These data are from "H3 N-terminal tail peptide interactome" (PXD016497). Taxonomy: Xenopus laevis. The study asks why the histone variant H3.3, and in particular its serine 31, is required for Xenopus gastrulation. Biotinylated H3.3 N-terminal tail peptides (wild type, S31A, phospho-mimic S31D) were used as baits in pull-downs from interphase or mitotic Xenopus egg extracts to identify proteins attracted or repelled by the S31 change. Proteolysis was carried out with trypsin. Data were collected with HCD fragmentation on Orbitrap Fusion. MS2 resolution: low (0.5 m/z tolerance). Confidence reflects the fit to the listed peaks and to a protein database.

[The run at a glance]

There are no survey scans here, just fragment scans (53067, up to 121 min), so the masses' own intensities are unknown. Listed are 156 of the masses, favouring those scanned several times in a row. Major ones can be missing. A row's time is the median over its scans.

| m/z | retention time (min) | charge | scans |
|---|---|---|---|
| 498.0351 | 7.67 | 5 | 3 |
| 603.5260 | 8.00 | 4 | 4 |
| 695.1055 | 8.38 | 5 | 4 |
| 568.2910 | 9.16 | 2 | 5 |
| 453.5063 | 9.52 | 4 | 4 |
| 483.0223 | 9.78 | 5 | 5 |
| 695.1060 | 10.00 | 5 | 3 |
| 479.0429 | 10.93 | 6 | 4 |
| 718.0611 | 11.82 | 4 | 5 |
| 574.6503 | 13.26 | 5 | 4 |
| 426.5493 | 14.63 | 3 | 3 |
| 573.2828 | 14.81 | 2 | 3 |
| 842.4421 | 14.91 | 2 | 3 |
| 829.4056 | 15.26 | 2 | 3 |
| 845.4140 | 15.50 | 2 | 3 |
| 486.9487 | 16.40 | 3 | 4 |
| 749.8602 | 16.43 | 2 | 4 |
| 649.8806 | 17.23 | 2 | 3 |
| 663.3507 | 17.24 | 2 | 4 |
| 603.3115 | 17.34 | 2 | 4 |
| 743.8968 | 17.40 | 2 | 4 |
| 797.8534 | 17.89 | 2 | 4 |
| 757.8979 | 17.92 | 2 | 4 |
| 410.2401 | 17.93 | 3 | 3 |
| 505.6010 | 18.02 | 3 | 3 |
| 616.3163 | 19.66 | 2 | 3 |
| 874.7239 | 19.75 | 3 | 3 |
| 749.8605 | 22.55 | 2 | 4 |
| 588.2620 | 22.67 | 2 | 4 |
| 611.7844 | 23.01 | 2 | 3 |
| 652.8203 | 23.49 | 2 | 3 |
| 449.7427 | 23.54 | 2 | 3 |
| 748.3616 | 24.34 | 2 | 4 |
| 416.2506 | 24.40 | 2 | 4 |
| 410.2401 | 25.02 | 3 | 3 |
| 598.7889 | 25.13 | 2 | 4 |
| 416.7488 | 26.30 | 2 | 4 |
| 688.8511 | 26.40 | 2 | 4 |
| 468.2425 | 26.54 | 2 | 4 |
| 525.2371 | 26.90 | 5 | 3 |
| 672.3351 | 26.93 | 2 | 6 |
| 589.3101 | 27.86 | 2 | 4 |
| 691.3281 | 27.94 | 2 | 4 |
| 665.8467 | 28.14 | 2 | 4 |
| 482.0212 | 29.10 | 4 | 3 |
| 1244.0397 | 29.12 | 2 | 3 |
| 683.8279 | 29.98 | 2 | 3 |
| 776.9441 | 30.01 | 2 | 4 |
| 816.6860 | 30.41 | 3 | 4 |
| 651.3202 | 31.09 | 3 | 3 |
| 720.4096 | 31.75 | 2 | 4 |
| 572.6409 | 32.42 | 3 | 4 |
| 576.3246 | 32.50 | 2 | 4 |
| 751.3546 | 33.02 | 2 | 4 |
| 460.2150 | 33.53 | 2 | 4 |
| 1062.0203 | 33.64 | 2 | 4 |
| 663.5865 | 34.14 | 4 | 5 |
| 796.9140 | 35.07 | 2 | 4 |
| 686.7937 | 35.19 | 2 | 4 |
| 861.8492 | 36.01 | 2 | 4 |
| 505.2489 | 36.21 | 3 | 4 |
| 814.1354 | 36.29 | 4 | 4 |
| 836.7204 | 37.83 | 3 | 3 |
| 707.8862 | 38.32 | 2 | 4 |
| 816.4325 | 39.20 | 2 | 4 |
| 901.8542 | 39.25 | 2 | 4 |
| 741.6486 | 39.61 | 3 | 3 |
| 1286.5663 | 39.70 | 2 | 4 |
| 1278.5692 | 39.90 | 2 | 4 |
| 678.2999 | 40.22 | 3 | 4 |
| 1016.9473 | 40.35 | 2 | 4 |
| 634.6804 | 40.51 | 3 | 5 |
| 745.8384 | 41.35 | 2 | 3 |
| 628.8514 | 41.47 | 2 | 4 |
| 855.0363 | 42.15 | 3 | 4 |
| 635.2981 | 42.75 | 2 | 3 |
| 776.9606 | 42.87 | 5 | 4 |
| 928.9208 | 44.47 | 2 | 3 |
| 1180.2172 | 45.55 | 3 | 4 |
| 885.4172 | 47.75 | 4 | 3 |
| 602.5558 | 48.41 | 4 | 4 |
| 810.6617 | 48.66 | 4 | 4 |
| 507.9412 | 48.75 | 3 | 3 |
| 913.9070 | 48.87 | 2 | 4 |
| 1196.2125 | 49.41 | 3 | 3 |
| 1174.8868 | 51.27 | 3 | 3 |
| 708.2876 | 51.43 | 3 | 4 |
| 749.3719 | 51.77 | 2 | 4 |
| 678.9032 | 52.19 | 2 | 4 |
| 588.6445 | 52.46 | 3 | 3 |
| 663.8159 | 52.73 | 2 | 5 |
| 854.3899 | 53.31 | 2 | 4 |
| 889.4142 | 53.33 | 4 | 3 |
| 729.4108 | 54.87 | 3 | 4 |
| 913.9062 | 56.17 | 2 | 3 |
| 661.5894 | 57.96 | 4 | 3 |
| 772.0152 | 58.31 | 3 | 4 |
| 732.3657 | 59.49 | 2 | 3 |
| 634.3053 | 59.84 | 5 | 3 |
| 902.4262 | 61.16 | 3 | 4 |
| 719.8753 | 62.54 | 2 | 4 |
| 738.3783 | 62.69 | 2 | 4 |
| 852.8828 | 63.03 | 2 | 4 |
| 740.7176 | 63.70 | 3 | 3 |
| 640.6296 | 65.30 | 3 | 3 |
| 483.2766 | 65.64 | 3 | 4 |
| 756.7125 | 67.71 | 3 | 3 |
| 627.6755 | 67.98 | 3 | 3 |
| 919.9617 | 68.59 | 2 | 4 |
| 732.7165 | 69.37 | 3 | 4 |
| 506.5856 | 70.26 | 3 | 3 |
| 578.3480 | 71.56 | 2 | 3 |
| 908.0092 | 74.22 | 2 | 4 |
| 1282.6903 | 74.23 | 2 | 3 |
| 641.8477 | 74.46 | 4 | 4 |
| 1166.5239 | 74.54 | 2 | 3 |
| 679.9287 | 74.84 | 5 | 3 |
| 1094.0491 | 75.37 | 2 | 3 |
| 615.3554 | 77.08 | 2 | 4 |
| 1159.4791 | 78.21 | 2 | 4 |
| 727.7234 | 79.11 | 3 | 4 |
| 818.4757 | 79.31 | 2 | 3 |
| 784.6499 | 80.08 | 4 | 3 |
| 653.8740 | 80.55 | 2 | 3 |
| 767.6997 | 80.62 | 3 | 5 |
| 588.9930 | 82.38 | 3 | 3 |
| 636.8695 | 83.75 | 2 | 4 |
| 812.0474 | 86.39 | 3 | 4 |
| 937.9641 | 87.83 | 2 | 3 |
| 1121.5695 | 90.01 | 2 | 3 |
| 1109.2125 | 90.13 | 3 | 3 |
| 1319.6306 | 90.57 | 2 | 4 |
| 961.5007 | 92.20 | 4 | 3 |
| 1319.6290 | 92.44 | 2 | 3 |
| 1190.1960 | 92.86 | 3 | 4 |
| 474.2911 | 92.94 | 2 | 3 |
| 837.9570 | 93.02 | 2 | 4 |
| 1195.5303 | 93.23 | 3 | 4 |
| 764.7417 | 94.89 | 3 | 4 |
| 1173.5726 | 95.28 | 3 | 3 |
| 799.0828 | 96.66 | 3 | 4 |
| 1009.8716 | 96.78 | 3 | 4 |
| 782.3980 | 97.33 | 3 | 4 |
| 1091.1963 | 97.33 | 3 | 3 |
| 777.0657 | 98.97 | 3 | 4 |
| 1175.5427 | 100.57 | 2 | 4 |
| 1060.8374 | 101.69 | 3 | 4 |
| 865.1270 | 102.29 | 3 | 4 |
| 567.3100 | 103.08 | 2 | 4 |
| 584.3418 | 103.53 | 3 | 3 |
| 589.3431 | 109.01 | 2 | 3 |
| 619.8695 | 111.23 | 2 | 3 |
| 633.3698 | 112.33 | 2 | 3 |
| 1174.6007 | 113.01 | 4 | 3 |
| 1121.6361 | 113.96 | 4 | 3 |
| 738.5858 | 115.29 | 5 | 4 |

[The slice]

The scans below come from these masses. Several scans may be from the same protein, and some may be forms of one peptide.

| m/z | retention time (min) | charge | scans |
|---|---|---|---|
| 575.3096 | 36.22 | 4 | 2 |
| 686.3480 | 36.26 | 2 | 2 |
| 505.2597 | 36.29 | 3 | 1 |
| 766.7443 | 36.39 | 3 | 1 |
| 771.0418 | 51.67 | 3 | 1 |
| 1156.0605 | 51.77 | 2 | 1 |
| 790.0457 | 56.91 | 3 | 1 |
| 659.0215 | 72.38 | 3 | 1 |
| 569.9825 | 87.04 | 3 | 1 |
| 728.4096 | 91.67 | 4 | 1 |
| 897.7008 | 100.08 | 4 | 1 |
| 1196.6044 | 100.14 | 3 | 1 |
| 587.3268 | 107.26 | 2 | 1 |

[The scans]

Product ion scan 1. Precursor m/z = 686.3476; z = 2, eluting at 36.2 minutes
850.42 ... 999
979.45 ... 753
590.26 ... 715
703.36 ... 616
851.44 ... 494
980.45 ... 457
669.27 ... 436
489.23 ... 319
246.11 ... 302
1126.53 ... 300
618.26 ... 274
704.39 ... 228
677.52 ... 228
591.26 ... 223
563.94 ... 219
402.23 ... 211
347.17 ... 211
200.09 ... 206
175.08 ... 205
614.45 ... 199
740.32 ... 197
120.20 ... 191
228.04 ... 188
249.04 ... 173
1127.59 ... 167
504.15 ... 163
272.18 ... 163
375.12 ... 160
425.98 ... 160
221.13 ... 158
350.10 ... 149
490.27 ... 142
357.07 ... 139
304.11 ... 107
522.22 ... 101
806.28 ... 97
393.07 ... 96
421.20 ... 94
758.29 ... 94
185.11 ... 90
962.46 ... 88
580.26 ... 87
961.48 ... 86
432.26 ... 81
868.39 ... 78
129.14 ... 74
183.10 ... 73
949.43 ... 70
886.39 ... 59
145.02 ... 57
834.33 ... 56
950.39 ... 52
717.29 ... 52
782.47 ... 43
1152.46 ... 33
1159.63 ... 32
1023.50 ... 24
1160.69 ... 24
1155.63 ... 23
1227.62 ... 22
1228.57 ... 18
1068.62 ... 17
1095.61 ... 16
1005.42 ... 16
Candidates: {"SGTFEFITGKER": "confident"}
Peak annotations: y1 = 175.08, y2 = 304.11, y3 = 432.26, y4 = 489.23, y5 = 590.26, y6 = 703.36, y7 = 850.42, y7 2+ = 425.98, y8 = 979.45, y9 = 1126.53, y9 2+ = 563.94, y10 = 1227.62, y10 2+ = 614.45, b2 = 145.02, b3 = 246.11, b4 = 393.07, b5 = 522.22, b6 = 669.27, b7 = 782.47, b10 = 1068.62, y8-H2O = 961.48, y8-NH3 = 962.46, b3-H2O = 228.04, b4-H2O = 375.12, b5-H2O = 504.15, precursor-H2O 2+ = 677.52, y4 iso1 = 490.27, y5 iso1 = 591.26, y6 iso1 = 704.39, y7 iso1 = 851.44, y8 iso1 = 980.45, y9 iso1 = 1127.59, y10 iso1 = 1228.57

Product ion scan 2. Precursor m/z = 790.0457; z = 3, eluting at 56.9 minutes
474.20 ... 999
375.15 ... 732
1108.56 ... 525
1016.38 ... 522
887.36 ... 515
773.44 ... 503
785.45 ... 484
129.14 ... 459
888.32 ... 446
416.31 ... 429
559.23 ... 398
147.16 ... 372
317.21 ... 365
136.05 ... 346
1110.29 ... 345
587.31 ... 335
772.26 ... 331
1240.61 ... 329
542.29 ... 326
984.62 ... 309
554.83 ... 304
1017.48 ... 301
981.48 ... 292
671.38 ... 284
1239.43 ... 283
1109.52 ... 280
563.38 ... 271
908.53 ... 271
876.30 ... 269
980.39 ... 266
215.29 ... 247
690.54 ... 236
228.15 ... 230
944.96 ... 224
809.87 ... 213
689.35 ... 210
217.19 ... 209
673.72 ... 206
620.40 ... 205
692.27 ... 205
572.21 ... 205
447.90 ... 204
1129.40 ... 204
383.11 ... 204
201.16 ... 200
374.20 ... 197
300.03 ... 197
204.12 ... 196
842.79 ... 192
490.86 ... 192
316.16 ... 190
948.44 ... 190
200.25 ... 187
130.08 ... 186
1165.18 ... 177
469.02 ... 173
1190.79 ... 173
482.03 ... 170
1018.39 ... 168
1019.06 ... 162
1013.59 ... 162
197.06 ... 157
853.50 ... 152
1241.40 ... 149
Candidates: {"EFRFEPSSQMIEAQEGQNLK": "probable"}
Peak annotations: y1 = 147.16, y3 = 374.20, y5 = 559.23, y8 = 887.36, y9 = 1016.38, y10 = 1129.40, b3 2+ = 217.19, b8 = 980.39, b8 2+ = 490.86, b9 = 1108.56, b9 2+ = 554.83, b10 = 1239.43, b10 2+ = 620.40, b7-NH3 = 876.30, y9 iso1 = 1017.48, b9 iso1 = 1109.52

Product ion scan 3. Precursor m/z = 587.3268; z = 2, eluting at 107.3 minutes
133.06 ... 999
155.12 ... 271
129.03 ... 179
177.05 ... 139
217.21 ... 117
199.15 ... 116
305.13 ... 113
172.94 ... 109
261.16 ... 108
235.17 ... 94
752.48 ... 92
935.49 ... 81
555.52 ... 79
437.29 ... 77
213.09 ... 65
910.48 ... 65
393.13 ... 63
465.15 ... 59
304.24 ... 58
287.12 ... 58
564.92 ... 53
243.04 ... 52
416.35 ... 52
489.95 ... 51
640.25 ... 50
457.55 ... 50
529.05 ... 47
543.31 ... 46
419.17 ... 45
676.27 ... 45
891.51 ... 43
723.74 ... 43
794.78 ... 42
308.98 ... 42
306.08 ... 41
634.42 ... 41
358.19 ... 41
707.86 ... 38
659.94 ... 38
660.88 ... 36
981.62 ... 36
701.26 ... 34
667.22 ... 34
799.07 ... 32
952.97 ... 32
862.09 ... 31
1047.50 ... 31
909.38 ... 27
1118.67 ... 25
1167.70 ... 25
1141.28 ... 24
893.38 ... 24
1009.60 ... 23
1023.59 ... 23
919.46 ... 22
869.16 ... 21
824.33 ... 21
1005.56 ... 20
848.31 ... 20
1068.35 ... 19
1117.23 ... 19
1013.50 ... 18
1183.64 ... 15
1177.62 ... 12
Candidates: no confident match

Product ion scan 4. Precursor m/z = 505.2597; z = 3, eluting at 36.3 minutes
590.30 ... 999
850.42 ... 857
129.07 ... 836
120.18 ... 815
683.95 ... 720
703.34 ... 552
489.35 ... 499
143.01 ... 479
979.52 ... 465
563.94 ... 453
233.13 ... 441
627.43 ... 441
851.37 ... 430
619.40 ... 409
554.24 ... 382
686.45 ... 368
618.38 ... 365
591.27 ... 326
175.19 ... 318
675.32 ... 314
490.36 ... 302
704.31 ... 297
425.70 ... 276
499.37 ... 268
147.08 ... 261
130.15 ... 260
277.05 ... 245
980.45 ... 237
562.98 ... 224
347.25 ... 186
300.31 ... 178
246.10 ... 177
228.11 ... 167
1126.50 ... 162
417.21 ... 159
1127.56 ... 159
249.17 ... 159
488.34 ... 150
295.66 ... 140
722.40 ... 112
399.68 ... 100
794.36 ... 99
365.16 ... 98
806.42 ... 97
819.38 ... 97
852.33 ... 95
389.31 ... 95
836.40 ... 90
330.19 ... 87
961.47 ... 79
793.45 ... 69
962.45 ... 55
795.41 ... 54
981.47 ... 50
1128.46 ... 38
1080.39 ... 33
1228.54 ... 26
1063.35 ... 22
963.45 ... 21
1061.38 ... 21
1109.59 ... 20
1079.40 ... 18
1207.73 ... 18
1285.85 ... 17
Compared with scan 1, this peptide measures about 142.08 Da heavier. The peaks in common include scan 1's y4, y5, y6, y7, y7 2+, y8, y9 and y9 2+.
Candidates: {"AASGTFEFITGKER": "confident"}
Peak annotations: y1 = 175.19, y4 = 489.35, y5 = 590.30, y5 2+ = 295.66, y6 = 703.34, y7 = 850.42, y7 2+ = 425.70, y8 = 979.52, y9 = 1126.50, y9 2+ = 563.94, y12 2+ = 686.45, b2 = 143.01, y8-H2O = 961.47, b8-H2O = 793.45, y7-NH3 2+ or y7-H2O 2+ = 417.21, precursor-H2O 3+ = 499.37, imm F = 120.18, y5 iso1 = 591.27, y6 iso1 = 704.31, y7 iso1 = 851.37, y8 iso1 = 980.45

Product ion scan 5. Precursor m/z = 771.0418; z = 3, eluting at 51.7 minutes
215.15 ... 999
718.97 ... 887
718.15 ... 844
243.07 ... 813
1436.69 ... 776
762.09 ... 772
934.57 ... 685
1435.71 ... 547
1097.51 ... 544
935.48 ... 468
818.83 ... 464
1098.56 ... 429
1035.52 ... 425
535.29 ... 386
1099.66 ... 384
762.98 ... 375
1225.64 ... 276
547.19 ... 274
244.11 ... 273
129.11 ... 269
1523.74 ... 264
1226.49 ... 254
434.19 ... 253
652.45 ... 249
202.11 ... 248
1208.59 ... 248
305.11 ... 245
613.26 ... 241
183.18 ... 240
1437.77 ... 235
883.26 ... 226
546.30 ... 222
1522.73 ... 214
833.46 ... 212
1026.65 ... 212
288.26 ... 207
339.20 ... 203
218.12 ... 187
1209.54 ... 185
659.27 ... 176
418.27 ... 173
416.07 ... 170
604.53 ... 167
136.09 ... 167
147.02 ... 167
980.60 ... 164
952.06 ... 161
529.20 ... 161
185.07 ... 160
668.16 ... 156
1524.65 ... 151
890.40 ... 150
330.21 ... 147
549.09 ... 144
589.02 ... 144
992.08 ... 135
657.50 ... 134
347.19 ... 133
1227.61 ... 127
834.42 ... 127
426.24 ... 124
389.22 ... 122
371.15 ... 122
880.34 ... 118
Candidates: {"IESNCELSPIQYTDGDKLSAK": "confident"}
Peak annotations: y1 = 147.02, y2 = 218.12, y3 = 305.11, y4 = 418.27, y5 = 546.30, y8 = 833.46, y10 = 1097.51, y10 2+ = 549.09, y11 = 1225.64, y11 2+ = 613.26, y13 = 1435.71, y13 2+ = 718.15, y14 = 1522.73, y14 2+ = 762.09, y15 2+ = 818.83, y16 3+ = 589.02, b2 = 243.07, b3 = 330.21, b5 = 547.19, y1-H2O = 129.11, y11-NH3 = 1208.59, b4-H2O = 426.24, b5-H2O = 529.20, b6-NH3 = 659.27, a2 = 215.15, b16 2+ or y16 2+ = 883.26, y17 2+ or y9 = 934.57, imm Y = 136.09, y8 iso1 = 834.42, y10 iso1 = 1098.56, y11-NH3 iso1 = 1209.54, y11 iso1 = 1226.49

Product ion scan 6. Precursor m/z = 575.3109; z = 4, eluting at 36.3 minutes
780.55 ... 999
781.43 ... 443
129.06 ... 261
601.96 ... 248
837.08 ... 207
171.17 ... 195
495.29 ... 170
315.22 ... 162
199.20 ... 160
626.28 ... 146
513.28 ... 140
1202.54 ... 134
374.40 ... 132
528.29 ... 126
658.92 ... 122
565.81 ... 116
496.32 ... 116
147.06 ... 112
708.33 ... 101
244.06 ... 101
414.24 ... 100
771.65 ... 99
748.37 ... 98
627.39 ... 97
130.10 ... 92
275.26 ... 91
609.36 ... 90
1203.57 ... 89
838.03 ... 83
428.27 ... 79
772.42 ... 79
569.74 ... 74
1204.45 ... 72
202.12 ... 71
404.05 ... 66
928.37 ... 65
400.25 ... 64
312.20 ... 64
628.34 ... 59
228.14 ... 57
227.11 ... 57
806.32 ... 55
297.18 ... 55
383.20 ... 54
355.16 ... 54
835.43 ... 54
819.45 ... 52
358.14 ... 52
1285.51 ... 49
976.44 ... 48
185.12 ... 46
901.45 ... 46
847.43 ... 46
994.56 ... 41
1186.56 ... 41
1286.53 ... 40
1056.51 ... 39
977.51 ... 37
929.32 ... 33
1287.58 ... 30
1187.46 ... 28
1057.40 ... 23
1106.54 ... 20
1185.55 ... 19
Candidates: {"VVISNLIGGENPEEKSEEVKK": "confident"}
Peak annotations: y1 = 147.06, y2 = 275.26, y3 = 374.40, y7 = 847.43, y8 = 976.44, y10 = 1202.54, y10 2+ = 601.96, y11 2+ = 658.92, y14 2+ = 780.55, y15 2+ = 837.08, b2 = 199.20, b3 = 312.20, b5 = 513.28, b6 = 626.28, y1-H2O = 129.06, b5-H2O = 495.29, b6-NH3 = 609.36, b9-H2O = 835.43, a2 = 171.17, y8 iso1 = 977.51, y10 iso1 = 1203.57

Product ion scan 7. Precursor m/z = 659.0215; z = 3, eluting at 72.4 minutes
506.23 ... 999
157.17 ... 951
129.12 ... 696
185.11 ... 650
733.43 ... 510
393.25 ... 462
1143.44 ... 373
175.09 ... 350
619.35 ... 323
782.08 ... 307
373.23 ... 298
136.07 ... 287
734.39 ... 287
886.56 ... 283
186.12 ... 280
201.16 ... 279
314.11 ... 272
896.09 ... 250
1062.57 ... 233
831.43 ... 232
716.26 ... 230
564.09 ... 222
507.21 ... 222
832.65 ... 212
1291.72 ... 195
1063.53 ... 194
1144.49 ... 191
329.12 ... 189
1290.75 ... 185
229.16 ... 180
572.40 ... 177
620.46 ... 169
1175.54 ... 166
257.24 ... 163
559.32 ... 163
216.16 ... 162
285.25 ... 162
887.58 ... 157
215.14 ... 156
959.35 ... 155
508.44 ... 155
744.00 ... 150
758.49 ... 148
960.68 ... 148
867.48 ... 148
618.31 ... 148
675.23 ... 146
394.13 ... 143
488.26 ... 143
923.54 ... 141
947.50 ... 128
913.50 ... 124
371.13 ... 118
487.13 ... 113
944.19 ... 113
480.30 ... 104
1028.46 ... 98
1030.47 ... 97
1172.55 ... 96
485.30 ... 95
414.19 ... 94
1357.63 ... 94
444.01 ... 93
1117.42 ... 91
Candidates: {"AIEVGSKDIDDVNIIAFR": "confident"}
Peak annotations: y1 = 175.09, y3 = 393.25, y4 = 506.23, y5 = 619.35, y6 = 733.43, y8 = 947.50, y9 = 1062.57, y10 = 1175.54, y11 = 1290.75, y14 2+ = 782.08, y15 2+ = 831.43, y16 2+ = 896.09, b2 = 185.11, b3 = 314.11, b9 = 913.50, b10 = 1028.46, b11 = 1143.44, b11 2+ = 572.40, y4-H2O = 488.26, a2 or y1-H2O = 157.17, y3 iso1 = 394.13, y4 iso1 = 507.21, y5 iso1 = 620.46, y6 iso1 = 734.39, y9 iso1 = 1063.53, b11 iso1 = 1144.49

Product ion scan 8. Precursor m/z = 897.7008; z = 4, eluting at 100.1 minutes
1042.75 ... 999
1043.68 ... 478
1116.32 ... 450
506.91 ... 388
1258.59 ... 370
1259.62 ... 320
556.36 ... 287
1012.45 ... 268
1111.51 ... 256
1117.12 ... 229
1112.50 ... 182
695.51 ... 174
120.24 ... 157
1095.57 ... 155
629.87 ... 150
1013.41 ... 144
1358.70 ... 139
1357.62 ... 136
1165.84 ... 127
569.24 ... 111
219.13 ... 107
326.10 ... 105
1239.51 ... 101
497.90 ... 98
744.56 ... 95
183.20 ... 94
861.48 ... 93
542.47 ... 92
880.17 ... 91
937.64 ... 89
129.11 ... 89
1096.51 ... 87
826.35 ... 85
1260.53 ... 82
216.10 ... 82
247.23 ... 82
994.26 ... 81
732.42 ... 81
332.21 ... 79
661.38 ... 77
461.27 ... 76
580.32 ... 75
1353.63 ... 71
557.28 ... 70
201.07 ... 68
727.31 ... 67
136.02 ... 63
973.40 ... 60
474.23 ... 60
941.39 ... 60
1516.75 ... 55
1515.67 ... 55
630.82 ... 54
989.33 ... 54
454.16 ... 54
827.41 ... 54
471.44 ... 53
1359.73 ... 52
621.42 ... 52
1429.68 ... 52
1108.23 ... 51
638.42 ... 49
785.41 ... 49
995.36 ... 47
Candidates: {"NTEEKPIEAVFVFPLDQDSAVYSFEATVEGKK": "confident"}
Peak annotations: y3 = 332.21, y4 = 461.27, y6 = 661.38, y7 = 732.42, y8 = 861.48, y10 = 1095.57, y14 = 1515.67, y16 2+ = 880.17, y17 2+ = 937.64, y18 2+ = 994.26, y19 2+ = 1042.75, y19 3+ = 695.51, y22 2+ = 1239.51, y22 3+ = 826.35, b2 = 216.10, b4 = 474.23, b8 = 941.39, b8 2+ = 471.44, b9 = 1012.45, b9 2+ = 506.91, b10 = 1111.51, b10 2+ = 556.36, y1-H2O = 129.11, b9-H2O 2+ = 497.90, b11 2+ or y11 2+ = 629.87, y20 2+ or b20 2+ = 1116.32, y21 2+ or b21 2+ = 1165.84, y11 or b11 = 1258.59, y12 or b12 = 1357.62, imm Y = 136.02, b9 iso1 = 1013.41, y10 iso1 = 1096.51, b10 iso1 = 1112.50, y14 iso1 = 1516.75

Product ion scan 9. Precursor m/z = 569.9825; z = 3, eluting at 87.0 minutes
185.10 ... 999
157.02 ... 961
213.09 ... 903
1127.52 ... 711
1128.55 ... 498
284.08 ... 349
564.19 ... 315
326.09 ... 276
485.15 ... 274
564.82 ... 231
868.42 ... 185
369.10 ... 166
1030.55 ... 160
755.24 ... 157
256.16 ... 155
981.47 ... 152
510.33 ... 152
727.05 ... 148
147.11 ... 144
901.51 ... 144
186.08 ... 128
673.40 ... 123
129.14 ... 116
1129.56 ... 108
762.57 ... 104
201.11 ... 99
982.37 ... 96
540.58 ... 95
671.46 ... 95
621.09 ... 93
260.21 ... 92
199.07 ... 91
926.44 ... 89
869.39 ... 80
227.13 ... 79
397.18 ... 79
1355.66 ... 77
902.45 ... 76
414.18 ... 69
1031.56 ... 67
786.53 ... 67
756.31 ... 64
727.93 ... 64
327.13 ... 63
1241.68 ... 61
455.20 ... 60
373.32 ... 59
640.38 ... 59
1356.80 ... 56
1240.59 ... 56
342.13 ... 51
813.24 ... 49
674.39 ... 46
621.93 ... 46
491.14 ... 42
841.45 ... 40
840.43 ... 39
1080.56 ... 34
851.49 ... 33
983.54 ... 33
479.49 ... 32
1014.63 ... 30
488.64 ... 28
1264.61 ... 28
Candidates: {"ALAPDLPEDLYHLIK": "confident"}
Peak annotations: y1 = 147.11, y2 = 260.21, y3 = 373.32, y4 = 510.33, y5 = 673.40, y6 = 786.53, y7 = 901.51, y8 = 1030.55, y9 = 1127.52, y10 = 1240.59, y10 2+ = 621.09, y11 = 1355.66, y12 2+ = 727.05, y12 3+ = 485.15, y13 2+ = 762.57, b2 = 185.10, b3 = 256.16, y1-H2O = 129.14, a2 = 157.02, y5 iso1 = 674.39, y7 iso1 = 902.45, y8 iso1 = 1031.56, y9 iso1 = 1128.55, y11 iso1 = 1356.80

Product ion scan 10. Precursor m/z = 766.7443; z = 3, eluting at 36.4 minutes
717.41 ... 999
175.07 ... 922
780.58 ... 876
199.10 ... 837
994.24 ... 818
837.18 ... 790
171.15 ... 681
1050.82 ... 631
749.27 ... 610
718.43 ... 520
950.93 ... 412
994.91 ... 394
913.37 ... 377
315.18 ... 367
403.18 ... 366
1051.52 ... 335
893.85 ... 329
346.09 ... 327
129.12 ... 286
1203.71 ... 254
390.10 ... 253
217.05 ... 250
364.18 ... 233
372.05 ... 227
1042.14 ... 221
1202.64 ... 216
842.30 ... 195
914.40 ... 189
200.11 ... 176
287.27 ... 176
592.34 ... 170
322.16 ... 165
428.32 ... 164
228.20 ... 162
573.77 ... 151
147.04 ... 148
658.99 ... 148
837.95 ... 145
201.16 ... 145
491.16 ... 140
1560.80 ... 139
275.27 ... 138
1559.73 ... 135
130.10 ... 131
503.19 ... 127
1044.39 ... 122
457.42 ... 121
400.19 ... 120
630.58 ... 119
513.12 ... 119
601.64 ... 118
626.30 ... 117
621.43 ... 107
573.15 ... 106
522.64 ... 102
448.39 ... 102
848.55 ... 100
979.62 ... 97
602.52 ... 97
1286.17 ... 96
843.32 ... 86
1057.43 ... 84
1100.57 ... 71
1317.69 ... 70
The same neutral mass as scan 6, at another charge and at about the same time. Shared peaks include that scan's b6, y1, y2, y10, y10 2+, y11 2+, y14 2+ and y15 2+.
Candidates: {"VVISNLIGGENPEEKSEEVKK": "confident"}
Peak annotations: y1 = 147.04, y2 = 275.27, y4 = 503.19, y10 = 1202.64, y10 2+ = 601.64, y11 2+ = 658.99, y14 = 1559.73, y14 2+ = 780.58, y15 2+ = 837.18, y16 2+ = 893.85, y17 2+ = 950.93, y18 2+ = 994.24, y19 2+ = 1050.82, y20 2+ = 1100.57, b2 = 199.10, b5 = 513.12, b6 = 626.30, y1-H2O = 129.12, b14-H2O 2+ = 717.41, a2 = 171.15, y14 iso1 = 1560.80

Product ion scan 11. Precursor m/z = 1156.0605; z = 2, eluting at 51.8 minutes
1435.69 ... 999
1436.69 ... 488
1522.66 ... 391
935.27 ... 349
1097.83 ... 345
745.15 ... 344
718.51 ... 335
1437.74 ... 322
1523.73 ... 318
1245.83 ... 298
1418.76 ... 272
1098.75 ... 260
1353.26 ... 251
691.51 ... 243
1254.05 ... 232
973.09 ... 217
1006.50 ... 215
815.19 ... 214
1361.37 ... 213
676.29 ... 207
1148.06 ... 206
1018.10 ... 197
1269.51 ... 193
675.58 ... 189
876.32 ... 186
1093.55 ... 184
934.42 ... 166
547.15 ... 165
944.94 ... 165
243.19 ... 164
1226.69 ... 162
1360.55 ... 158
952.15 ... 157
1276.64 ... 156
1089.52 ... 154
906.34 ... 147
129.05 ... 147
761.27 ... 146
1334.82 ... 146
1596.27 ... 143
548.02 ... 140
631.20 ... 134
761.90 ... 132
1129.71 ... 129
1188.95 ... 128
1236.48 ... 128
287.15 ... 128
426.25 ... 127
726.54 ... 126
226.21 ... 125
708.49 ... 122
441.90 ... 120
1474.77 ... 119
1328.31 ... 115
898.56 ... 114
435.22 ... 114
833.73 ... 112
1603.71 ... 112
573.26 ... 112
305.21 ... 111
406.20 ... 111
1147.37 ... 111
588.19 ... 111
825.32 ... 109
The same neutral mass as scan 5, in a different charge state and at about the same time. Recurring here: that scan's b2, b5, y3, y10, y13, y14 and y14 2+.
Candidates: {"IESNCELSPIQYTDGDKLSAK": "confident"}
Peak annotations: y3 = 305.21, y9 = 934.42, y10 = 1097.83, y13 = 1435.69, y14 = 1522.66, y14 2+ = 761.90, b2 = 243.19, b5 = 547.15, b6 = 676.29, b8 = 876.32, y1-H2O = 129.05, y3-H2O = 287.15, y13-NH3 = 1418.76, b4-H2O = 426.25, b12-NH3 = 1360.55, a7 = 761.27, y7 or y13 2+ = 718.51, y10 iso1 = 1098.75, y13 iso1 = 1436.69, y14 iso1 = 1523.73

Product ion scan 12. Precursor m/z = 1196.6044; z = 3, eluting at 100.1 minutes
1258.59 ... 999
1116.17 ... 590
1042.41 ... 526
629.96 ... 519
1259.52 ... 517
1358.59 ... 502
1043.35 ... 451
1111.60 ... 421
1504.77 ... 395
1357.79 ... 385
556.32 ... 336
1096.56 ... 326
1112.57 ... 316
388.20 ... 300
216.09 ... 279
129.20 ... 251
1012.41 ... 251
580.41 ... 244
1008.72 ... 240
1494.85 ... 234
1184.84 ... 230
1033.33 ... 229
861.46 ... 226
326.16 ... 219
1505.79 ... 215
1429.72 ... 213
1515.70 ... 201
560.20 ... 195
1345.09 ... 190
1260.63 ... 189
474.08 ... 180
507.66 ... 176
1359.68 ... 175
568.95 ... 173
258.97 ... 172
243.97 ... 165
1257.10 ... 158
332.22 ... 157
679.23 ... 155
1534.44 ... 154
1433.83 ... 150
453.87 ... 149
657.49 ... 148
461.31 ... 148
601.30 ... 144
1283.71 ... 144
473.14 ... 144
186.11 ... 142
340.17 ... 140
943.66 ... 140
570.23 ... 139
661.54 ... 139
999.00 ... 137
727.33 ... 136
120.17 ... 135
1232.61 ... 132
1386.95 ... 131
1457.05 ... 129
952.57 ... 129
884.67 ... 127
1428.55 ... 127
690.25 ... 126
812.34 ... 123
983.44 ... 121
The same neutral mass as scan 8, in a different charge state and at about the same time. The peaks in common include scan 8's b9, b10, b10 2+, y3, y4, y8, y14 and y19 2+.
Candidates: {"NTEEKPIEAVFVFPLDQDSAVYSFEATVEGKK": "probable"}
Peak annotations: y3 = 332.22, y4 = 461.31, y5 = 560.20, y8 = 861.46, y14 = 1515.70, y19 2+ = 1042.41, b2 = 216.09, b4 = 474.08, b7 = 812.34, b9 = 1012.41, b10 = 1111.60, b10 2+ = 556.32, b13 = 1504.77, b11 2+ or y11 2+ = 629.96, y20 2+ or b20 2+ = 1116.17, y11 or b11 = 1258.59, y12 or b12 = 1357.79, b25 2+ or y13 = 1428.55, imm F = 120.17, b10 iso1 = 1112.57, b13 iso1 = 1505.79

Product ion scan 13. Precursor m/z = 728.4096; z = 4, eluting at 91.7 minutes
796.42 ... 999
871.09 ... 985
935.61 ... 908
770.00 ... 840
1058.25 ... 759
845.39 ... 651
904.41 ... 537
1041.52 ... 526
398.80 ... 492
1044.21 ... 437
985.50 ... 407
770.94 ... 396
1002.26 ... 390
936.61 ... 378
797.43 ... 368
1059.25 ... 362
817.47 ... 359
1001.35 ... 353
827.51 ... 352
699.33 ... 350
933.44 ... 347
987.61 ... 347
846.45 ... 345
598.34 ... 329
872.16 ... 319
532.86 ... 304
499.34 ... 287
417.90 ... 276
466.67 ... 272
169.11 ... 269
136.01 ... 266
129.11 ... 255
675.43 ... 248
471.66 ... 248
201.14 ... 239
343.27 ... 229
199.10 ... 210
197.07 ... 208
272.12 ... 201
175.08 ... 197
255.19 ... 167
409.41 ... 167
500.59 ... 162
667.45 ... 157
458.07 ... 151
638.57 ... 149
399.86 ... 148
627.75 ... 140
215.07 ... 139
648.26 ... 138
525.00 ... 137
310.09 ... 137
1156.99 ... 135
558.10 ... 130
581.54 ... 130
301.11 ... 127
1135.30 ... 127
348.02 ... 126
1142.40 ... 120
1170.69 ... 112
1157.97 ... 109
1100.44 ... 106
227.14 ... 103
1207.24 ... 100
Candidates: {"LSFVRELPVESDGAVRFVLPTVLNPR": "confident"}
Peak annotations: y1 = 175.08, y2 = 272.12, y4 = 499.34, y5 = 598.34, y6 = 699.33, y7 = 796.42, y7 2+ = 398.80, y14 2+ = 770.00, y15 2+ = 827.51, y16 2+ = 871.09, y17 2+ = 935.61, y18 2+ = 985.50, y24 3+ = 904.41, y25 3+ = 933.44, b2 = 201.14, b3 = 348.02, b7 = 845.39, b8 2+ = 471.66, b9 = 1041.52, b10 = 1170.69, b18 2+ = 1001.35, b19 2+ = 1058.25, b21 2+ = 1156.99, y7 iso1 = 797.43, b7 iso1 = 846.45

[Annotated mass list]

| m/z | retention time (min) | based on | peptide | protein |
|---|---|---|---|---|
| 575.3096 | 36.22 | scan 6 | VVISNLIGGENPEEKSEEVKK | vwa5a.2.L |
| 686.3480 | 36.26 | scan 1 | SGTFEFITGKER | vwa5a.2.L |
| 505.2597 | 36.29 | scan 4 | AASGTFEFITGKER | vwa5a.2.L |
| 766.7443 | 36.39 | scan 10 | VVISNLIGGENPEEKSEEVKK | vwa5a.2.L |
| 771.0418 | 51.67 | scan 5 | IESNCELSPIQYTDGDKLSAK | vwa5a.2.L |
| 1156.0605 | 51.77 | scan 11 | IESNCELSPIQYTDGDKLSAK | vwa5a.2.L |
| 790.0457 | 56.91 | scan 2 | EFRFEPSSQMIEAQEGQNLK | Prealbumin-like fold domain-containing protein (A0A974H1M4) |
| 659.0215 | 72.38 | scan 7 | AIEVGSKDIDDVNIIAFR | Prealbumin-like fold domain-containing protein (A0A974H1M4) |
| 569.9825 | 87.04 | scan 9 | ALAPDLPEDLYHLIK | a variant or close relative of rps13 |
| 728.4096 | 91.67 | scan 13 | LSFVRELPVESDGAVRFVLPTVLNPR | vwa5a.2.L |
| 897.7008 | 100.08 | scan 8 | NTEEKPIEAVFVFPLDQDSAVYSFEATVEGKK | vwa5a.2.L |
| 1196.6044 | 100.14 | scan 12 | NTEEKPIEAVFVFPLDQDSAVYSFEATVEGKK | vwa5a.2.L |
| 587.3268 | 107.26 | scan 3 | unknown | - |

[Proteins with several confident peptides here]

- Scans 1, 4, 5, 6, 8, 10, 11, 12 and 13: 6 peptides of MGC83495 protein (vwa5a.2.L, Q6IND5). These scans cover residues 42-73, 128-153, 194-214, 435-448 and 550-570 of its 861 residues.
- Scans 2 and 7: 2 peptides of Prealbumin-like fold domain-containing protein (XELAEV_18047512mg, A0A974H1M4). These scans cover residues 941-960 and 1044-1061 of its 1231 residues.